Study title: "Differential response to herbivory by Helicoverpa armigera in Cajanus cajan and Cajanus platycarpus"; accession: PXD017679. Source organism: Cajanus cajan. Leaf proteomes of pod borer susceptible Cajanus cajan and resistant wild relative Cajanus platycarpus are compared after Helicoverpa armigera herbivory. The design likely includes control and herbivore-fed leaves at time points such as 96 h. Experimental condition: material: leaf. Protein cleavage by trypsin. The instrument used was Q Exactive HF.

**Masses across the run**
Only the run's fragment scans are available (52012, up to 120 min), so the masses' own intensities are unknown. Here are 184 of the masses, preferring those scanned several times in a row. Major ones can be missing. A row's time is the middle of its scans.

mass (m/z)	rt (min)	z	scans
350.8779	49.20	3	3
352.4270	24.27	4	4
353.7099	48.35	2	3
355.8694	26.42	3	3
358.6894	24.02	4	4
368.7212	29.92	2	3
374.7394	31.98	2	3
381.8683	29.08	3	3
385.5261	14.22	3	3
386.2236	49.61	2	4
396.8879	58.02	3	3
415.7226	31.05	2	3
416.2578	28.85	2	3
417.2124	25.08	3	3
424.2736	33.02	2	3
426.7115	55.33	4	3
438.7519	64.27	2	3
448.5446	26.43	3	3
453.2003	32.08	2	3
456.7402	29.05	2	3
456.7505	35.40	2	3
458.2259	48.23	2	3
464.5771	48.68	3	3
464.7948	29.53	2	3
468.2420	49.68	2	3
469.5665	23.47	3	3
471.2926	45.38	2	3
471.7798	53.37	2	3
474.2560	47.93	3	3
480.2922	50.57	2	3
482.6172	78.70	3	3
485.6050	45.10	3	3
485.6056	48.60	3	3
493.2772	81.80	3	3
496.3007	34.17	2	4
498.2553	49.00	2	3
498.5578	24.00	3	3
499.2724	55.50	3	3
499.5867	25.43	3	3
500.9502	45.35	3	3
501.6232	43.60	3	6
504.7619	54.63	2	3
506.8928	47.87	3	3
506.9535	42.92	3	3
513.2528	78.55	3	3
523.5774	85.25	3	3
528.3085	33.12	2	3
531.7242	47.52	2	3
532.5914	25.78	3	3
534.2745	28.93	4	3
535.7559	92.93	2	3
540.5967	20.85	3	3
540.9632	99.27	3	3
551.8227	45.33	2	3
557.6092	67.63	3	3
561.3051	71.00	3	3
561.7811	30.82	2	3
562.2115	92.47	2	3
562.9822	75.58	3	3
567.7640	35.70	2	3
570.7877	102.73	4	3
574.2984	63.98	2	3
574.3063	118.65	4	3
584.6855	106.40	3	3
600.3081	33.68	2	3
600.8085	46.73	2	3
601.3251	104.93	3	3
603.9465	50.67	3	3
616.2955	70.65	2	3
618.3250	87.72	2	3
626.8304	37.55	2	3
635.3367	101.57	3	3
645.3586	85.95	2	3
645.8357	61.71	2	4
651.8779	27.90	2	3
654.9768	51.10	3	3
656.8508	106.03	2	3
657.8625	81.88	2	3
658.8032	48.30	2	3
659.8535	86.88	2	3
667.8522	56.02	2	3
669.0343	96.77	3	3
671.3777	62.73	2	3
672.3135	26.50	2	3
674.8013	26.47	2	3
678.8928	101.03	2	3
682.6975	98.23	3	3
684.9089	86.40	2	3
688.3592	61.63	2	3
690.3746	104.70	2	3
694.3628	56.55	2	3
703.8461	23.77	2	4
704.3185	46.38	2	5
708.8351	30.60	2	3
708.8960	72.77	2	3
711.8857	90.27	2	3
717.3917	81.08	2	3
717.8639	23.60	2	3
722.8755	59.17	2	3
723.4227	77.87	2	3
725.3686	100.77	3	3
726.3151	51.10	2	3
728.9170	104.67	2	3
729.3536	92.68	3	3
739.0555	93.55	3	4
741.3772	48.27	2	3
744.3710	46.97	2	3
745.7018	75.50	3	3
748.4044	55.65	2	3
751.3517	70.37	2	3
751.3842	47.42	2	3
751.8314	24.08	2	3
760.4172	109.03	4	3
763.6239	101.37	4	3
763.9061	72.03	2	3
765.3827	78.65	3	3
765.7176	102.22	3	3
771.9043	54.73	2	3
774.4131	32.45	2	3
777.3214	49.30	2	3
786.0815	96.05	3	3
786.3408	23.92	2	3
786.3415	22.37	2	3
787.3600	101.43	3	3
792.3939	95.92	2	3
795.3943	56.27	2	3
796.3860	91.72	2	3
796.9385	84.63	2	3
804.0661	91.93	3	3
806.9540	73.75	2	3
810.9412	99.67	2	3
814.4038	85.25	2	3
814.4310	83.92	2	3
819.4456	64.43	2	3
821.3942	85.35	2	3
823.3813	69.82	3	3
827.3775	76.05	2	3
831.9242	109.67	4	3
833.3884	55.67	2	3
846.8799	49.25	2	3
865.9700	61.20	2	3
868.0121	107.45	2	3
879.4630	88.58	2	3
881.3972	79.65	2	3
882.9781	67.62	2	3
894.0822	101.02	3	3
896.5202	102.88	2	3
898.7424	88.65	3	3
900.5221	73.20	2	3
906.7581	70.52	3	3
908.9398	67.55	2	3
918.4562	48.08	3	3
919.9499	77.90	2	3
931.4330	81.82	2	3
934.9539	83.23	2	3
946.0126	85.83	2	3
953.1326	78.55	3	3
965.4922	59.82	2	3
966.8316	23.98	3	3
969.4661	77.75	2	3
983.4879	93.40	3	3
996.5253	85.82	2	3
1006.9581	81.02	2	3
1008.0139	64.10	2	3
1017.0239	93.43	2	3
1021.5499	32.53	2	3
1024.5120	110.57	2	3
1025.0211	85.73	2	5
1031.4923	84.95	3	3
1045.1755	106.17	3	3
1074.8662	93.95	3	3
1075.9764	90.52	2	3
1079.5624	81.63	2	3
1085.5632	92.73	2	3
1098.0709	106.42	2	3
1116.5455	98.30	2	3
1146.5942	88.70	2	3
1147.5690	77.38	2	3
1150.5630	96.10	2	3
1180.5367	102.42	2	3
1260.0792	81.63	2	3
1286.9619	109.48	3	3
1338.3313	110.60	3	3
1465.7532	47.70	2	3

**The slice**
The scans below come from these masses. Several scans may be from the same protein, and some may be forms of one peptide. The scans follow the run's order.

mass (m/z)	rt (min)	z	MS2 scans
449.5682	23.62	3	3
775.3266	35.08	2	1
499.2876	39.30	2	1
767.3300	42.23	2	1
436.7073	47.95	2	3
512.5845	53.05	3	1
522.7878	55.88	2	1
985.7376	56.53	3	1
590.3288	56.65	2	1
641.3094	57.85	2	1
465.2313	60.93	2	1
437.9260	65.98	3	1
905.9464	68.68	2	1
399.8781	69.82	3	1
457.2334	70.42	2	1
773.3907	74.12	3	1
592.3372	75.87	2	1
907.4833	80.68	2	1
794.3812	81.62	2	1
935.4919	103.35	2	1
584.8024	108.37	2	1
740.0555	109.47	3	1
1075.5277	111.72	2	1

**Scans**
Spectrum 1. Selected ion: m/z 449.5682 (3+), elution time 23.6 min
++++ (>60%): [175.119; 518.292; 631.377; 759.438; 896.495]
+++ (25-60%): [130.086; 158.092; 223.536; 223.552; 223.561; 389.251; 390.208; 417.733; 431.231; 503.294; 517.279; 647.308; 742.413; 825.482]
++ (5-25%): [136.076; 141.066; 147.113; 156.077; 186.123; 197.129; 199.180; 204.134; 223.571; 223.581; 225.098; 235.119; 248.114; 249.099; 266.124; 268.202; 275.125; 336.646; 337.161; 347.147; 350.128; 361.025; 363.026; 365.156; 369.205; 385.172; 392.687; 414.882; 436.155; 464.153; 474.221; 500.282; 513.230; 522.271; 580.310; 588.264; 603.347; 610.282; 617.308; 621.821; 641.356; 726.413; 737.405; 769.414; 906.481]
Explained peaks: a(2) 158.09; y(1) 175.12; y(3)-18^2 186.12; internal-QH 266.12; internal-HH 275.13; internal-AQH 337.16; y(3) 389.25; internal-AQHH 474.22; y(4)-18 500.28; y(8)^2 517.28; y(4) 518.29; b(5) 588.26; y(5) 631.38; y(6)-17 742.41; y(6) 759.44; y(7) 896.50
Candidate peptides:
#1 NAQHHQLETLR - secure, 98%
Source protein: Indole-3-acetic acid-amido synthetase GH3.6 (KK1_009889, A0A151TUA6)

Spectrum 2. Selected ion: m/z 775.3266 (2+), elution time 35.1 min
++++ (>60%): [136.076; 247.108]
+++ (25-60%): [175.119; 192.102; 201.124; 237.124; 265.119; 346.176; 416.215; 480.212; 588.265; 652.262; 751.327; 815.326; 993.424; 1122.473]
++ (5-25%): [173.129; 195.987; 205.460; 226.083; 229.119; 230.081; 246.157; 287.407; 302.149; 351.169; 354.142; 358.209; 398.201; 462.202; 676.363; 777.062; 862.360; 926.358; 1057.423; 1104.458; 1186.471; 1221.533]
Explained peaks: immonium Y 136.08; internal-TV-28 173.13; internal-TV 201.12; internal-VE 229.12; a(2) 237.12; b(2)-18 247.11; b(2) 265.12; b(3)-18 346.18; y(3) 351.17; y(4)-64 416.22; y(4)-18 462.20; y(4) 480.21; y(6)-64 588.27; y(6) 652.26; y(7)-64 751.33; y(7) 815.33; y(8)-17 926.36; y(9)-64 993.42; y(9) 1057.42; y(10)-64 1122.47; y(10) 1186.47; y(11)-64 1221.53
Candidate peptides:
#1 YTVENQYGDEGM[Oxidation]K - secure, 99%
Source protein: PI-PLC X domain-containing protein At5g67130 family (KK1_013145, A0A151TIF2)

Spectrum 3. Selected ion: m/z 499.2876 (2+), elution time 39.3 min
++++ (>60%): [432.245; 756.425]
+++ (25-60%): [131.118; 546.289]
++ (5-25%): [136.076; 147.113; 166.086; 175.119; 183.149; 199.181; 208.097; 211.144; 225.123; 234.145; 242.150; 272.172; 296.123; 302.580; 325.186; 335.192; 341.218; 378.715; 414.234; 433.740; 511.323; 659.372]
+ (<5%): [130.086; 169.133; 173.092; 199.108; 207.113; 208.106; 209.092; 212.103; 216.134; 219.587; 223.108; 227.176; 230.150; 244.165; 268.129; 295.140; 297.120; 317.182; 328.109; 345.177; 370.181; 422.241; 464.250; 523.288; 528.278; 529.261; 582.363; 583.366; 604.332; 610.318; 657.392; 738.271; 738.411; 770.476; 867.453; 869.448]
Explained peaks: y(1)-17 130.09; y(1) 147.11; internal-PL-28 183.15; internal-PT 199.11; internal-PL 211.14; internal-NP 212.10; y(2)-18 216.13; b(2)-17 225.12; y(2) 234.15; b(2) 242.15; y(3)-18 317.18; internal-PLN 325.19; y(3) 335.19; y(7)^2 378.72; y(4)-18 414.23; internal-PLNP 422.24; y(4) 432.25; y(8)-18^2 433.74; internal-PLNPT 523.29; y(5)-18 528.28; y(5)-17 529.26; y(5) 546.29; internal-PLNPTS 610.32; y(6) 659.37; y(7)-18 738.41; y(7) 756.43; y(8)-17 867.45
Candidate peptides:
#1 IQPLNPTSK - probable, 85%
#2 IQPINPTSK - outside chance, 10%
Source protein: PI-PLC X domain-containing protein At5g67130 family (KK1_013145, A0A151TIF2)

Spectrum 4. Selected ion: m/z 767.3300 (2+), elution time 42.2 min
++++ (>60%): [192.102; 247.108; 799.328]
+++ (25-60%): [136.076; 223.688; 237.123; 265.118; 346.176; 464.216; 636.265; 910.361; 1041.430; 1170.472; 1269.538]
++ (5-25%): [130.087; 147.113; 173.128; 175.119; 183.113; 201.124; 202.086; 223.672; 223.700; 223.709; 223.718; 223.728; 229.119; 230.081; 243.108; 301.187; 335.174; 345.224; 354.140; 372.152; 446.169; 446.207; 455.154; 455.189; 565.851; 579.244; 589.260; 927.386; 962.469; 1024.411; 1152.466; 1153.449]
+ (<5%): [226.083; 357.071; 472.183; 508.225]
Against scan 2, the neutral mass is about 15.99 Da lighter. The peaks in common include scan 2's b(2). Moved by the same mass: that scan's y(3) to 335.17, y(4) to 464.22, y(6) to 636.27, y(7) to 799.33, y(9) to 1041.43.
Explained peaks: y(1)-17 130.09; immonium Y 136.08; y(1) 147.11; internal-TV-28 173.13; internal-TV-18 183.11; internal-TV 201.12; internal-VE 229.12; a(2) 237.12; internal-NQ 243.11; b(2)-18 247.11; b(2) 265.12; y(3) 335.17; b(3)-18 346.18; internal-ENQ-18 354.14; internal-ENQ 372.15; y(4)-18 446.21; y(8)-18^2 455.19; y(4) 464.22; y(5) 579.24; b(5)-18 589.26; y(6) 636.27; y(7) 799.33; y(8)-17 910.36; y(8) 927.39; y(9)-17 1024.41; y(9) 1041.43; y(10)-18 1152.47; y(10)-17 1153.45; y(10) 1170.47; y(11) 1269.54
Candidate peptides:
#1 YTVENQYGDEGMK - secure, 99%
Source protein: PI-PLC X domain-containing protein At5g67130 family (KK1_013145, A0A151TIF2)

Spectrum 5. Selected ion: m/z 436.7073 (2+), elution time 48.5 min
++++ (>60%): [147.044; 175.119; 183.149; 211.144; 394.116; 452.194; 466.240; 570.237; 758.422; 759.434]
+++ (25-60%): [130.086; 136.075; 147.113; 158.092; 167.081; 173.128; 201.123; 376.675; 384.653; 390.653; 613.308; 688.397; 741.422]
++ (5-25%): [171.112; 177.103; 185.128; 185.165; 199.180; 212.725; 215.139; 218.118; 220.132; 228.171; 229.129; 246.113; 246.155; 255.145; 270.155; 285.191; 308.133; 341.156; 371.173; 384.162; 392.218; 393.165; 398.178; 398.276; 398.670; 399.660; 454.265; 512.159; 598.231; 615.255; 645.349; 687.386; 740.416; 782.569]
Explained peaks: none made
Candidate peptides: no peptide assigned

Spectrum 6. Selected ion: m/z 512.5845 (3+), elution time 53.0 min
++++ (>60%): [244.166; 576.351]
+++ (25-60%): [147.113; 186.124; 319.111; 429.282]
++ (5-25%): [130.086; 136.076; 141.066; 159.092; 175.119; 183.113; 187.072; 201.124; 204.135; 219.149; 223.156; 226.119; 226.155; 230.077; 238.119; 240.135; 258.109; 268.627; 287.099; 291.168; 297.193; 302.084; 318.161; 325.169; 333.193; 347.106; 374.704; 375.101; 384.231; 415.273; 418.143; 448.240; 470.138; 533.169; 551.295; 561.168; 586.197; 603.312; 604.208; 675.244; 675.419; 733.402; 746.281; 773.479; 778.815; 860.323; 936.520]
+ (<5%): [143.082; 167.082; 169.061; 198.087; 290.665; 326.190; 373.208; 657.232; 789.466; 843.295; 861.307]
Explained peaks: none made
Candidate peptides: none found

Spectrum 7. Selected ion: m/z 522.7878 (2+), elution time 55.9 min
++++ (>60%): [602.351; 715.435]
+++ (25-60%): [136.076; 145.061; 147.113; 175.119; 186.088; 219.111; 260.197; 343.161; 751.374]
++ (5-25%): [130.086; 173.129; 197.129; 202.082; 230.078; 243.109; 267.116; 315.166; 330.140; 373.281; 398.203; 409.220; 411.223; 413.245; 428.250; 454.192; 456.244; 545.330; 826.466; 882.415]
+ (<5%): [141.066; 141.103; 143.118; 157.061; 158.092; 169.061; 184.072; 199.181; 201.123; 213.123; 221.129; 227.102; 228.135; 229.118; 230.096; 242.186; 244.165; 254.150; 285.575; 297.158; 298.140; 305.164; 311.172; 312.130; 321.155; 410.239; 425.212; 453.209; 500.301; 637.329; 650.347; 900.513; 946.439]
Explained peaks: y(1)-17 130.09; b(2) 145.06; y(1) 147.11; internal-GQ-28 158.09; b(3)-18 184.07; internal-GQ 186.09; internal-DL-28 201.12; b(3) 202.08; internal-LGG 228.14; internal-DL 229.12; internal-GGD 230.08; y(2)-18 242.19; internal-GGQ 243.11; y(2) 260.20; b(4)-18 312.13; b(4) 330.14; internal-LGGD 343.16; y(3) 373.28; y(8)-18^2 413.25; b(5)-18 425.21; y(5) 545.33; y(6) 602.35; y(7) 715.44; y(8)-17 826.47; y(9) 900.51
Candidate peptides:
#1 SGGQLGGDLLK - secure, 99%
Source protein: Diacylglycerol kinase (KK1_018644, A0A151TAJ4)
Looks chimeric with: YMNLDAYR, 2+, precursor 523.24. Ions: y(1) 175.12; y(3) 409.22; y(5) 637.33; y(6) 751.37; y(7) 882.42

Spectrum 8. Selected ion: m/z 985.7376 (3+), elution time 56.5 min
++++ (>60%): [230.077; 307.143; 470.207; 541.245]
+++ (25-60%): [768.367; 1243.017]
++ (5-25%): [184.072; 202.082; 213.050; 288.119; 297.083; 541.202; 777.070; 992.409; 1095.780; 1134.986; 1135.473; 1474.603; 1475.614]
Explained peaks: a(2) 202.08; b(2)-17 213.05; b(2) 230.08; internal-ASE 288.12; y(2) 307.14; y(3) 470.21; b(7)-18 541.20; y(4) 541.25; y(6) 768.37; y(12) 1474.60; y(12) iso1 1475.61
Candidate peptides:
#1 NDGGGASEAVDEANGHLTC[Carbamidomethyl]GC[Carbamidomethyl]DNIAYC[Carbamidomethyl]K - uncertain, 60%
Source protein: PI-PLC X domain-containing protein At5g67130 family (KK1_013145, A0A151TIF2), if the peptide is right

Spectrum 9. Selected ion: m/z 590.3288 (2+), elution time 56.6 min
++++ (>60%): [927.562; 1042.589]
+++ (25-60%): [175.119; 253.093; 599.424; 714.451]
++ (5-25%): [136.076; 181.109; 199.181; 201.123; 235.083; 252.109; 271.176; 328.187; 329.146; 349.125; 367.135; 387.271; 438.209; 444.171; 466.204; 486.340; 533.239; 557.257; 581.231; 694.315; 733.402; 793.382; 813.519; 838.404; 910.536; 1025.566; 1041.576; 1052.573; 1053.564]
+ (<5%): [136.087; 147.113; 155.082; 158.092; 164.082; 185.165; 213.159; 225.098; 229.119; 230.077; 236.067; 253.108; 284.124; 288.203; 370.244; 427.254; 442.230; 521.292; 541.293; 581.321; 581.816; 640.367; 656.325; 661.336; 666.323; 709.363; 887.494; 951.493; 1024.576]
Explained peaks: y(1)-17 158.09; y(1) 175.12; internal-IV-28 185.17; internal-DI-28 201.12; internal-IV 213.16; a(2) 225.10; internal-DI 229.12; internal-DN 230.08; b(2)-18 235.08; b(2) 253.09; y(2)-17 271.18; y(2) 288.20; internal-VDI 328.19; internal-DNV 329.15; b(3)-18 349.13; b(3) 367.14; y(3)-17 370.24; y(3) 387.27; internal-VDIV 427.25; a(4) 438.21; internal-NVDI 442.23; internal-DNVD 444.17; b(4) 466.20; y(4) 486.34; b(5) 581.23; precursor-18^2 581.32; precursor-17^2 581.82; y(5) 599.42; a(6) 666.32; b(6) 694.32; y(6) 714.45; b(7) 793.38; y(7) 813.52; y(8)-17 910.54; y(8) 927.56; y(9)-18 1024.58; y(9)-17 1025.57; y(9) 1042.59
Candidate peptides:
#1 HDNVDIVVIR - secure, 99%
Source protein: Isopropylmalate dehydrogenase-like domain-containing protein (KK1_012846, A0A151THL9)

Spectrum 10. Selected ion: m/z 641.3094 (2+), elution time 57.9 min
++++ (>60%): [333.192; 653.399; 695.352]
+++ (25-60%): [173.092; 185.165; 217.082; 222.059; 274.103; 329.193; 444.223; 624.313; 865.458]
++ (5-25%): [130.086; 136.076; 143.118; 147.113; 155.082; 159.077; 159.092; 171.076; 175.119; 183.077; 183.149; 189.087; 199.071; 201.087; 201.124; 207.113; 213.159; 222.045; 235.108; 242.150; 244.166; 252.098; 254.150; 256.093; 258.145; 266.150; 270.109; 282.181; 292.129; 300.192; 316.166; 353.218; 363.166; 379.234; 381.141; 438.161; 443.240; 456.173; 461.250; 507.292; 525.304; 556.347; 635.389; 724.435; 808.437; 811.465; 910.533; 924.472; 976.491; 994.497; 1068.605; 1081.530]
Explained peaks: y(1)-17 130.09; immonium Y 136.08; y(1) 147.11; internal-AS 159.08; immonium W 159.09; a(2) 173.09; b(2)-18 183.08; internal-SE-28 189.09; internal-SE-18 199.07; b(2) 201.09; internal-AY-28 207.11; internal-SE 217.08; internal-AY 235.11; internal-GIA 242.15; internal-SEG-18 256.09; b(3)-18 270.11; internal-SEG 274.10; internal-YQ 292.13; y(2)-17 316.17; y(2) 333.19; internal-AYQ 363.17; y(3)-18 443.24; y(3)-17 444.22; b(5)-18 456.17; y(3) 461.25; y(4) 624.31; y(5) 695.35; y(6) 808.44; y(7) 865.46; y(8)-18 976.49; y(8) 994.50; y(9) 1081.53
Candidate peptides:
#1 EASEGIAYQWK - secure, 99%
Source protein: PI-PLC X domain-containing protein At5g67130 family (KK1_013145, A0A151TIF2)

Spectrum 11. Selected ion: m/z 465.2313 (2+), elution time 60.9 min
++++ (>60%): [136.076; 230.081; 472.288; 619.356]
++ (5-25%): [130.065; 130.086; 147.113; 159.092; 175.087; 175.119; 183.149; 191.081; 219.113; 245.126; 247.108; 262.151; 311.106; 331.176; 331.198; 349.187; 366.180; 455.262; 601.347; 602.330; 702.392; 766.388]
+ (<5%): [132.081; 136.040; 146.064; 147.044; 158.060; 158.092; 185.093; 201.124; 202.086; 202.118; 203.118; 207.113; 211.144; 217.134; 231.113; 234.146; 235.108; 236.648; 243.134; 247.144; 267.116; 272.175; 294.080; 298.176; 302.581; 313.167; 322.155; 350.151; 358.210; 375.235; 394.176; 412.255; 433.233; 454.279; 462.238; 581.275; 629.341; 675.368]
Explained peaks: immonium Y 136.08; y(1)-17 158.09; y(1) 175.12; internal-PL-28 183.15; internal-LS 201.12; internal-PL 211.14; y(4)^2 236.65; y(2)-17 245.13; b(2)-64 247.11; y(2) 262.15; internal-PLS 298.18; b(2) 311.11; y(3)-17 358.21; y(3) 375.24; b(3)-64 394.18; precursor-64^2 433.23; y(4)-18 454.28; y(4)-17 455.26; y(4) 472.29; y(5)-18 601.35; y(5)-17 602.33; y(5) 619.36; y(6)-64 702.39; y(6) 766.39
Candidate peptides:
#1 YM[Oxidation]FPLSR - secure, 99%
Source protein: PI-PLC X domain-containing protein At5g67130 family (KK1_013145, A0A151TIF2)

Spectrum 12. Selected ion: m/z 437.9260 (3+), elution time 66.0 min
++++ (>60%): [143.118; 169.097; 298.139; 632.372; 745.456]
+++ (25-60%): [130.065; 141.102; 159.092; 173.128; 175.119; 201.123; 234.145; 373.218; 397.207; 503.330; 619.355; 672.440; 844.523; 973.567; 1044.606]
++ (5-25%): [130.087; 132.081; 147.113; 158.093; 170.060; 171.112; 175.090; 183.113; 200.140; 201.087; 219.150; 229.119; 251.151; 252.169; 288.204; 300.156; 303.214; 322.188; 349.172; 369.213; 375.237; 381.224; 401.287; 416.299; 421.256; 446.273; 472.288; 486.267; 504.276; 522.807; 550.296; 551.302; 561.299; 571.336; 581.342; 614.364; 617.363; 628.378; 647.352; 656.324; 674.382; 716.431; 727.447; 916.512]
Explained peaks: y(1)-17 130.09; a(2) 143.12; y(1) 147.11; b(2) 171.11; y(3)-17^2 200.14; y(4)^2 252.17; internal-PAE 298.14; internal-AEV 300.16; y(2) 303.21; y(10)^3 381.22; internal-VPAE 397.21; y(3) 416.30; internal-ESIR 486.27; y(4) 503.33; y(9)^2 522.81; y(10)^2 571.34; y(5)-18 614.36; y(5) 632.37; y(6)-18 727.45; y(6) 745.46; y(7) 844.52; y(8) 973.57; y(9) 1044.61
Candidate peptides:
#1 AVPAEVLESIRK - secure, 99%
Source protein: Isopropylmalate dehydrogenase-like domain-containing protein (KK1_012846, A0A151THL9)

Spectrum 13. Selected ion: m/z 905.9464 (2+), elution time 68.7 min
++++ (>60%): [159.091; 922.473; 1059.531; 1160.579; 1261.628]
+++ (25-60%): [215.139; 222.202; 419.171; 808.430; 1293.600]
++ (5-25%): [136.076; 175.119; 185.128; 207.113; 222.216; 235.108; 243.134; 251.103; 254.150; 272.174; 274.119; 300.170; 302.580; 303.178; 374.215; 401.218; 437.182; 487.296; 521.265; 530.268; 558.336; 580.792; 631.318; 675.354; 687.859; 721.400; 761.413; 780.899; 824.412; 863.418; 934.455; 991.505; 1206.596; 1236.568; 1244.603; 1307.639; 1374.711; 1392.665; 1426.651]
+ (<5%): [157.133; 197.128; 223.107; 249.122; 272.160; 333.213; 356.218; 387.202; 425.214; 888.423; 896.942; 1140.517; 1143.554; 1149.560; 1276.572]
Explained peaks: immonium Y 136.08; internal-AL-28 157.13; immonium W 159.09; y(1) 175.12; internal-AL 185.13; internal-LT-18 197.13; internal-YA-28 207.11; internal-LT 215.14; a(2) 223.11; internal-YA 235.11; b(2) 251.10; internal-WL-28 272.17; internal-SW 274.12; internal-WL 300.17; y(3) 303.18; y(4) 374.22; internal-SWL 387.20; internal-WLT 401.22; b(3)-18 419.17; b(3) 437.18; y(5) 487.30; y(10)-18^2 521.27; y(10)^2 530.27; y(6) 558.34; y(11)^2 580.79; y(12)^2 631.32; y(13)^2 687.86; y(7) 721.40; y(14)^2 780.90; y(8) 808.43; y(15)^2 824.41; precursor-18^2 896.94; y(9) 922.47; y(10) 1059.53; y(11)-17 1143.55; y(11) 1160.58; y(12)-17 1244.60; y(12) 1261.63; y(13) 1374.71
Candidate peptides:
#1 YSWLTTHNSYALAGAR - secure, 99%
Source protein: PI-PLC X domain-containing protein At5g67130 family (KK1_013145, A0A151TIF2)

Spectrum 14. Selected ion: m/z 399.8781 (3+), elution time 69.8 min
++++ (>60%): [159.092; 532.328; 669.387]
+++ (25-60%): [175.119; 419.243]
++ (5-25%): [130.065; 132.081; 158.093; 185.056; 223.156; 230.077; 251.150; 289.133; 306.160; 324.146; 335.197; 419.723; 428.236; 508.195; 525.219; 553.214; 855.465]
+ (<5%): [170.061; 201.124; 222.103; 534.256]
Explained peaks: y(1)-17 158.09; immonium W 159.09; y(1) 175.12; a(2) 201.12; internal-HI-28 223.16; internal-DN 230.08; internal-HI 251.15; y(2)-17 289.13; y(2) 306.16; internal-WH 324.15; y(5)^2 335.20; y(3) 419.24; y(6)-17^2 419.72; y(6)^2 428.24; y(4) 532.33; y(8)-17^2 534.26; internal-DNWH 553.21; y(5) 669.39; y(6) 855.47
Candidate peptides:
#1 IDNWHILMR - secure, 99%
Source protein: Diacylglycerol kinase (KK1_018644, A0A151TAJ4)

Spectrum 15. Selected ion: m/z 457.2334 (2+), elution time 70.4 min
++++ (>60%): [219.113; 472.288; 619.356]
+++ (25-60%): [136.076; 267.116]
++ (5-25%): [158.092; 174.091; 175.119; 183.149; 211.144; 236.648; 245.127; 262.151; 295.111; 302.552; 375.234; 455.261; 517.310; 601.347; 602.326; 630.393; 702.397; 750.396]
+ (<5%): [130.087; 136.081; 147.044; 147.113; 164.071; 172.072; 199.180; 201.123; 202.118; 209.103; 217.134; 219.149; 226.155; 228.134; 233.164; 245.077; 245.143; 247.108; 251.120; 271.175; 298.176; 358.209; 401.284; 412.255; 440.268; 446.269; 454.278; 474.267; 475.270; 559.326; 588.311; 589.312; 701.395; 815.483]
Against scan 11, the neutral mass is about 16.00 Da lighter. The peaks in common include that scan's y(1), y(2), y(3), y(4), y(4)^2 and y(5). Moved by the same mass: that scan's b(2) to 295.11, y(6) to 750.40.
Explained peaks: immonium Y 136.08; y(1)-17 158.09; y(1) 175.12; internal-PL-28 183.15; internal-LS 201.12; internal-PL 211.14; y(4)-17^2 228.13; y(4)^2 236.65; y(2)-17 245.13; y(2) 262.15; a(2) 267.12; b(2) 295.11; internal-PLS 298.18; y(3)-17 358.21; y(3) 375.23; y(4)-18 454.28; y(4)-17 455.26; y(4) 472.29; y(5)-18 601.35; y(5)-17 602.33; y(5) 619.36; y(6) 750.40
Candidate peptides:
#1 YMFPLSR - secure, 99%
Source protein: PI-PLC X domain-containing protein At5g67130 family (KK1_013145, A0A151TIF2)

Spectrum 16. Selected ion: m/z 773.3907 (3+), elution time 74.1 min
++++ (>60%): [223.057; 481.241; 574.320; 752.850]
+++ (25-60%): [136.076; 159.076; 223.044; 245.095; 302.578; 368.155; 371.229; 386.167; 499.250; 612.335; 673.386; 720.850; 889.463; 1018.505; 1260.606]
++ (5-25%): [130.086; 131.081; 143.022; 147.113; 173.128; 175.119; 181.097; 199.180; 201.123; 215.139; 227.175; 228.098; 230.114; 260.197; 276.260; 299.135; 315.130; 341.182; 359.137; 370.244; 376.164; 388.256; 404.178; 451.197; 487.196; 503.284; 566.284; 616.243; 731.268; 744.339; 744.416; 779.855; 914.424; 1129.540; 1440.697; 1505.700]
Explained peaks: y(1)-17 130.09; a(2) 131.08; y(1) 147.11; b(2) 159.08; internal-SI-28 173.13; internal-II-28 199.18; internal-SI 201.12; internal-II 227.18; internal-ATG 230.11; internal-PM[Oxidation] 245.10; y(2) 260.20; b(4)-18 299.14; internal-ADQ 315.13; internal-PM[Oxidation]N 359.14; y(3)-18 370.24; y(3)-17 371.23; b(5)-18 386.17; y(3) 388.26; b(5) 404.18; internal-PM[Oxidation]NQ 487.20; b(6)-18 499.25; y(4) 503.28; y(5) 574.32; b(7)-18 612.34; internal-PM[Oxidation]NQE 616.24; y(6) 673.39; y(13)-64^2 720.85; internal-PM[Oxidation]NQED 731.27; y(13)-17^2 744.34; y(13)^2 752.85; y(14)-17^2 779.86; y(8) 889.46; y(9) 1018.51; y(10)-17 1129.54; y(11) 1260.61; y(13)-64 1440.70
Candidate peptides:
#1 SATGSIIIAPM[Oxidation]NQEDTVADQLK - secure, 99%
Source protein: PI-PLC X domain-containing protein At5g67130 family (KK1_013145, A0A151TIF2)

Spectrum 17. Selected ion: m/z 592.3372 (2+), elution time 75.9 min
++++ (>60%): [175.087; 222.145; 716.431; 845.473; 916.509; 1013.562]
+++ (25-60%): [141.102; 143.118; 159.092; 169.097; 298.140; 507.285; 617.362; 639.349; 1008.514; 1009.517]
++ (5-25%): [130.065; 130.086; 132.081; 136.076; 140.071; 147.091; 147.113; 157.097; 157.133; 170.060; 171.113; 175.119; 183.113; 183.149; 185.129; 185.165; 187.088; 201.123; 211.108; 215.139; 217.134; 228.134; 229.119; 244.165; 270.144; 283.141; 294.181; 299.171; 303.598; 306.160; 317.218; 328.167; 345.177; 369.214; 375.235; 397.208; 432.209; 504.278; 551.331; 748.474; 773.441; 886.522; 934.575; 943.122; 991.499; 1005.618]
Against scan 12, this peptide measures about 128.10 Da lighter. The peaks in common include that scan's b(2). Shifted by that mass: scan 12's y(2) to 175.12 (y(1) here), y(4) to 375.24 (y(3) here), y(5) to 504.28 (y(4) here), y(6) to 617.36 (y(5) here), y(7) to 716.43 (y(6) here).
Explained peaks: internal-PA-28 141.10; a(2) 143.12; internal-PA 169.10; b(2) 171.11; y(1) 175.12; internal-SI-18 183.11; internal-SI 201.12; internal-EV-18 211.11; internal-EV 229.12; internal-PAE 298.14; y(3) 375.24; internal-VPAE 397.21; y(4) 504.28; y(9)^2 507.29; y(5) 617.36; y(6) 716.43; y(7) 845.47; y(8) 916.51; y(9) 1013.56
Candidate peptides:
#1 AVPAEVLESIR - secure, 99%
Source protein: Isopropylmalate dehydrogenase-like domain-containing protein (KK1_012846, A0A151THL9)

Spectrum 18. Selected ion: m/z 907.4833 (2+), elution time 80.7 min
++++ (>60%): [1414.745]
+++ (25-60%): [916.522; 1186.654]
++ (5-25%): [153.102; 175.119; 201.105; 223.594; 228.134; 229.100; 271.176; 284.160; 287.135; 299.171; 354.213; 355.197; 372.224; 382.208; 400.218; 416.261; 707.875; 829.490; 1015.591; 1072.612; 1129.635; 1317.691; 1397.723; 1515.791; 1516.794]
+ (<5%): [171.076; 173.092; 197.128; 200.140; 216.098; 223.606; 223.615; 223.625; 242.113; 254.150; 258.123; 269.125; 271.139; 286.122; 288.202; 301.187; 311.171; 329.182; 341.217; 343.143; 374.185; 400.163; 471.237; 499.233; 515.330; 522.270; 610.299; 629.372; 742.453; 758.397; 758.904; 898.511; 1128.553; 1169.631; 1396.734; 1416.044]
Explained peaks: internal-AT 173.09; y(1) 175.12; a(3) 200.14; internal-PM-28 201.11; b(3) 228.13; internal-PM 229.10; internal-GGGV 271.14; y(2)-17 271.18; internal-PMG 286.12; y(2) 288.20; b(4) 299.17; internal-VQL 341.22; internal-PMGG 343.14; a(5) 372.22; b(5)-18 382.21; internal-PMGGG 400.16; b(5) 400.22; y(3) 416.26; internal-PMGGGV 499.23; y(4) 515.33; b(7)-18 610.30; y(5) 629.37; y(14)^2 707.88; y(6) 742.45; y(15)^2 758.40; y(15)^2 iso1 758.90; y(7) 829.49; y(8)-18 898.51; y(8) 916.52; y(9) 1015.59; y(10) 1072.61; y(11) 1129.64; y(12)-17 1169.63; y(12) 1186.65; y(13) 1317.69; y(14)-18 1396.73; y(14)-17 1397.72; y(14) 1414.75; y(15) 1515.79; y(15) iso1 1516.79
Candidate peptides:
#1 GGLATPMGGGVSSLNVQLR - secure, 99%
Source protein: Isopropylmalate dehydrogenase-like domain-containing protein (KK1_012846, A0A151THL9)

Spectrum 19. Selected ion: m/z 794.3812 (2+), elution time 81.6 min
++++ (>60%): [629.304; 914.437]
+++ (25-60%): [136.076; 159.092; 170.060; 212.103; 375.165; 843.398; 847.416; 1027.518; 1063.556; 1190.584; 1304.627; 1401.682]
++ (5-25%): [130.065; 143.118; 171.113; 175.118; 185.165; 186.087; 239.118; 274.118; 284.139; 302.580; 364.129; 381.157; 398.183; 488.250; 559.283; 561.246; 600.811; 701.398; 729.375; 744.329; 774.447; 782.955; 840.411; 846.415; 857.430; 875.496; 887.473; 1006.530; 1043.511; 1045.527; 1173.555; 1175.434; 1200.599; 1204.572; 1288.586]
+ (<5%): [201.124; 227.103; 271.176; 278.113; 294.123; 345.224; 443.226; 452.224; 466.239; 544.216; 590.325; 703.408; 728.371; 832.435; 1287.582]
Explained peaks: immonium Y 136.08; internal-AV-28 143.12; immonium W 159.09; internal-AV 171.11; y(1) 175.12; internal-PN 212.10; internal-NY 278.11; b(2) 284.14; internal-PNY 375.17; b(3)-17 381.16; b(3) 398.18; y(3) 466.24; internal-PNYI 488.25; b(4)-17 544.22; b(4) 561.25; y(4) 629.30; y(5) 744.33; y(6) 843.40; y(7) 914.44; y(8) 1027.52; y(9)-17 1173.56; y(9) 1190.58; y(10) 1304.63; y(11) 1401.68
Candidate peptides:
#1 WPNYIAVDYYQR - secure, 99%
Source protein: PI-PLC X domain-containing protein At5g67130 family (KK1_013145, A0A151TIF2)

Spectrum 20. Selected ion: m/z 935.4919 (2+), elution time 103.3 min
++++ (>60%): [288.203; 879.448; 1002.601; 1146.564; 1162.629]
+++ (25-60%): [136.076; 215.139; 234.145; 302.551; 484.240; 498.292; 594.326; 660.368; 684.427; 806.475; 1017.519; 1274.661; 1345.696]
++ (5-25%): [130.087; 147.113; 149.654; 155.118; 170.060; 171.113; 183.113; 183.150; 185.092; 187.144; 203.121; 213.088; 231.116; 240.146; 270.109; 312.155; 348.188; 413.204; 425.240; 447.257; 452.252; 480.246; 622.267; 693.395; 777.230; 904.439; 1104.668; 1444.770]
Explained peaks: y(1)-17 130.09; y(1) 147.11; y(2) 234.15; internal-PDG 270.11; y(3) 348.19; y(4) 447.26; internal-PDGPL 480.25; y(5) 594.33; y(6) 693.40; y(7) 806.48; y(9) 1002.60; y(10) 1162.63
Candidate peptides:
#1 IDPDGPLC[Carbamidomethyl]PVLVFVNSK - secure, 99%
Source protein: Diacylglycerol kinase (KK1_018644, A0A151TAJ4)

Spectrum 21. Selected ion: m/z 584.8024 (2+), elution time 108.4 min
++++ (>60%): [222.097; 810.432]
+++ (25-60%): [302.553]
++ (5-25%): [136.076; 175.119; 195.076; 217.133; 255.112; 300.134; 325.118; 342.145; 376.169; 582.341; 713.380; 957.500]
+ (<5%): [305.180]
Explained peaks: y(1) 175.12; b(2)-17 195.08; b(3)-17 342.15; internal-FPM 376.17; y(4) 582.34; y(5) 713.38; y(6) 810.43; y(7) 957.50
Candidate peptides:
#1 NPFPMFFLR - secure, 99%
Source protein: AMP deaminase (KK1_029191, A0A151S2R1)

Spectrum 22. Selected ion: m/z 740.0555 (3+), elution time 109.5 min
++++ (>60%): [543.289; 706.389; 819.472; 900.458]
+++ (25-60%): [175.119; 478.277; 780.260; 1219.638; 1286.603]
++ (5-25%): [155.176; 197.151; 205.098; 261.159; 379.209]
Explained peaks: y(1) 175.12; internal-GF 205.10; y(3) 379.21; y(4) 478.28; b(5) 543.29; y(6) 706.39; y(7) 819.47; b(8) 900.46; y(11) 1219.64; b(12) 1286.60
Candidate peptides:
#1 DRGLTPPYVDDGLLEVVGFR - probable, 90%
Source protein: Diacylglycerol kinase (KK1_018644, A0A151TAJ4)

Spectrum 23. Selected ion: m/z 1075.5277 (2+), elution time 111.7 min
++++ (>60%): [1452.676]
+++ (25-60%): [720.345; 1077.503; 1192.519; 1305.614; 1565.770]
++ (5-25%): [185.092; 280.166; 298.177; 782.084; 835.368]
Explained peaks: internal-PS 185.09; internal-PSI-18 280.17; internal-PSI 298.18; y(6) 720.35; y(7) 835.37; y(9) 1077.50; y(10) 1192.52; y(11) 1305.61; y(12) 1452.68; y(13) 1565.77
Candidate peptides:
#1 ESAPSIIFIDEIDSLC[Carbamidomethyl]GQR - probable, 90%
Source protein: Vacuolar protein sorting-associated protein 4 (KK1_034647, A0A151RMX2)

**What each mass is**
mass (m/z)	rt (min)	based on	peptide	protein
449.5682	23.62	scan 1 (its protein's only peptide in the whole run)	NAQHHQLETLR	Indole-3-acetic acid-amido synthetase GH3.6 (A0A151TUA6) (rests on one peptide)
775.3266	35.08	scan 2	YTVENQYGDEGM[Oxidation]K	PI-PLC X domain-containing protein At5g67130 family (A0A151TIF2)
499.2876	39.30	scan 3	IQPLNPTSK	PI-PLC X domain-containing protein At5g67130 family (A0A151TIF2)
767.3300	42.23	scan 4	YTVENQYGDEGMK	PI-PLC X domain-containing protein At5g67130 family (A0A151TIF2)
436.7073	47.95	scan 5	unassigned	-
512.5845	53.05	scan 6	unassigned	-
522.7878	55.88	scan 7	SGGQLGGDLLK	Diacylglycerol kinase (A0A151TAJ4)
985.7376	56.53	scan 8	NDGGGASEAVDEANGHLTC[Carbamidomethyl]GC[Carbamidomethyl]DNIAYC[Carbamidomethyl]K (uncertain)	PI-PLC X domain-containing protein At5g67130 family (A0A151TIF2), if the peptide is right
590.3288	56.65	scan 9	HDNVDIVVIR	Isopropylmalate dehydrogenase-like domain-containing protein (A0A151THL9)
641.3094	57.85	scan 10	EASEGIAYQWK	PI-PLC X domain-containing protein At5g67130 family (A0A151TIF2)
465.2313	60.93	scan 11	YM[Oxidation]FPLSR	PI-PLC X domain-containing protein At5g67130 family (A0A151TIF2)
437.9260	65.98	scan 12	AVPAEVLESIRK	Isopropylmalate dehydrogenase-like domain-containing protein (A0A151THL9)
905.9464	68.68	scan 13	YSWLTTHNSYALAGAR	PI-PLC X domain-containing protein At5g67130 family (A0A151TIF2)
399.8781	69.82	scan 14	IDNWHILMR	Diacylglycerol kinase (A0A151TAJ4)
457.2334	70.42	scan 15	YMFPLSR	PI-PLC X domain-containing protein At5g67130 family (A0A151TIF2)
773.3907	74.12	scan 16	SATGSIIIAPM[Oxidation]NQEDTVADQLK	PI-PLC X domain-containing protein At5g67130 family (A0A151TIF2)
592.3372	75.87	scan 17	AVPAEVLESIR	Isopropylmalate dehydrogenase-like domain-containing protein (A0A151THL9)
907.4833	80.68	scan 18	GGLATPMGGGVSSLNVQLR	Isopropylmalate dehydrogenase-like domain-containing protein (A0A151THL9)
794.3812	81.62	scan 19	WPNYIAVDYYQR	PI-PLC X domain-containing protein At5g67130 family (A0A151TIF2)
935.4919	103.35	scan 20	IDPDGPLC[Carbamidomethyl]PVLVFVNSK	Diacylglycerol kinase (A0A151TAJ4)
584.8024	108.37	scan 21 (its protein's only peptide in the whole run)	NPFPMFFLR	AMP deaminase (A0A151S2R1) (rests on one peptide)
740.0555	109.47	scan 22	DRGLTPPYVDDGLLEVVGFR	Diacylglycerol kinase (A0A151TAJ4)
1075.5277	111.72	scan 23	ESAPSIIFIDEIDSLC[Carbamidomethyl]GQR	Vacuolar protein sorting-associated protein 4 (A0A151RMX2)

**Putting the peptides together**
- Scans 2, 3, 4, 10, 11, 13, 15, 16 and 19: 7 peptides of PI-PLC X domain-containing protein At5g67130 family (KK1_013145, A0A151TIF2). These scans cover residues 61-69, 78-115, 196-202, 233-256 and 314-325 of its 416 residues. Scan 8 may belong here too.
- Scans 7, 14, 20 and 22: 4 peptides of Diacylglycerol kinase (KK1_018644, A0A151TAJ4). These scans cover residues 35-62, 183-191 and 347-366 of its 492 residues.
- Scans 9, 12, 17 and 18: 4 peptides of Isopropylmalate dehydrogenase-like domain-containing protein (KK1_012846, A0A151THL9). These scans cover residues 77-88, 95-113 and 135-144 of its 361 residues.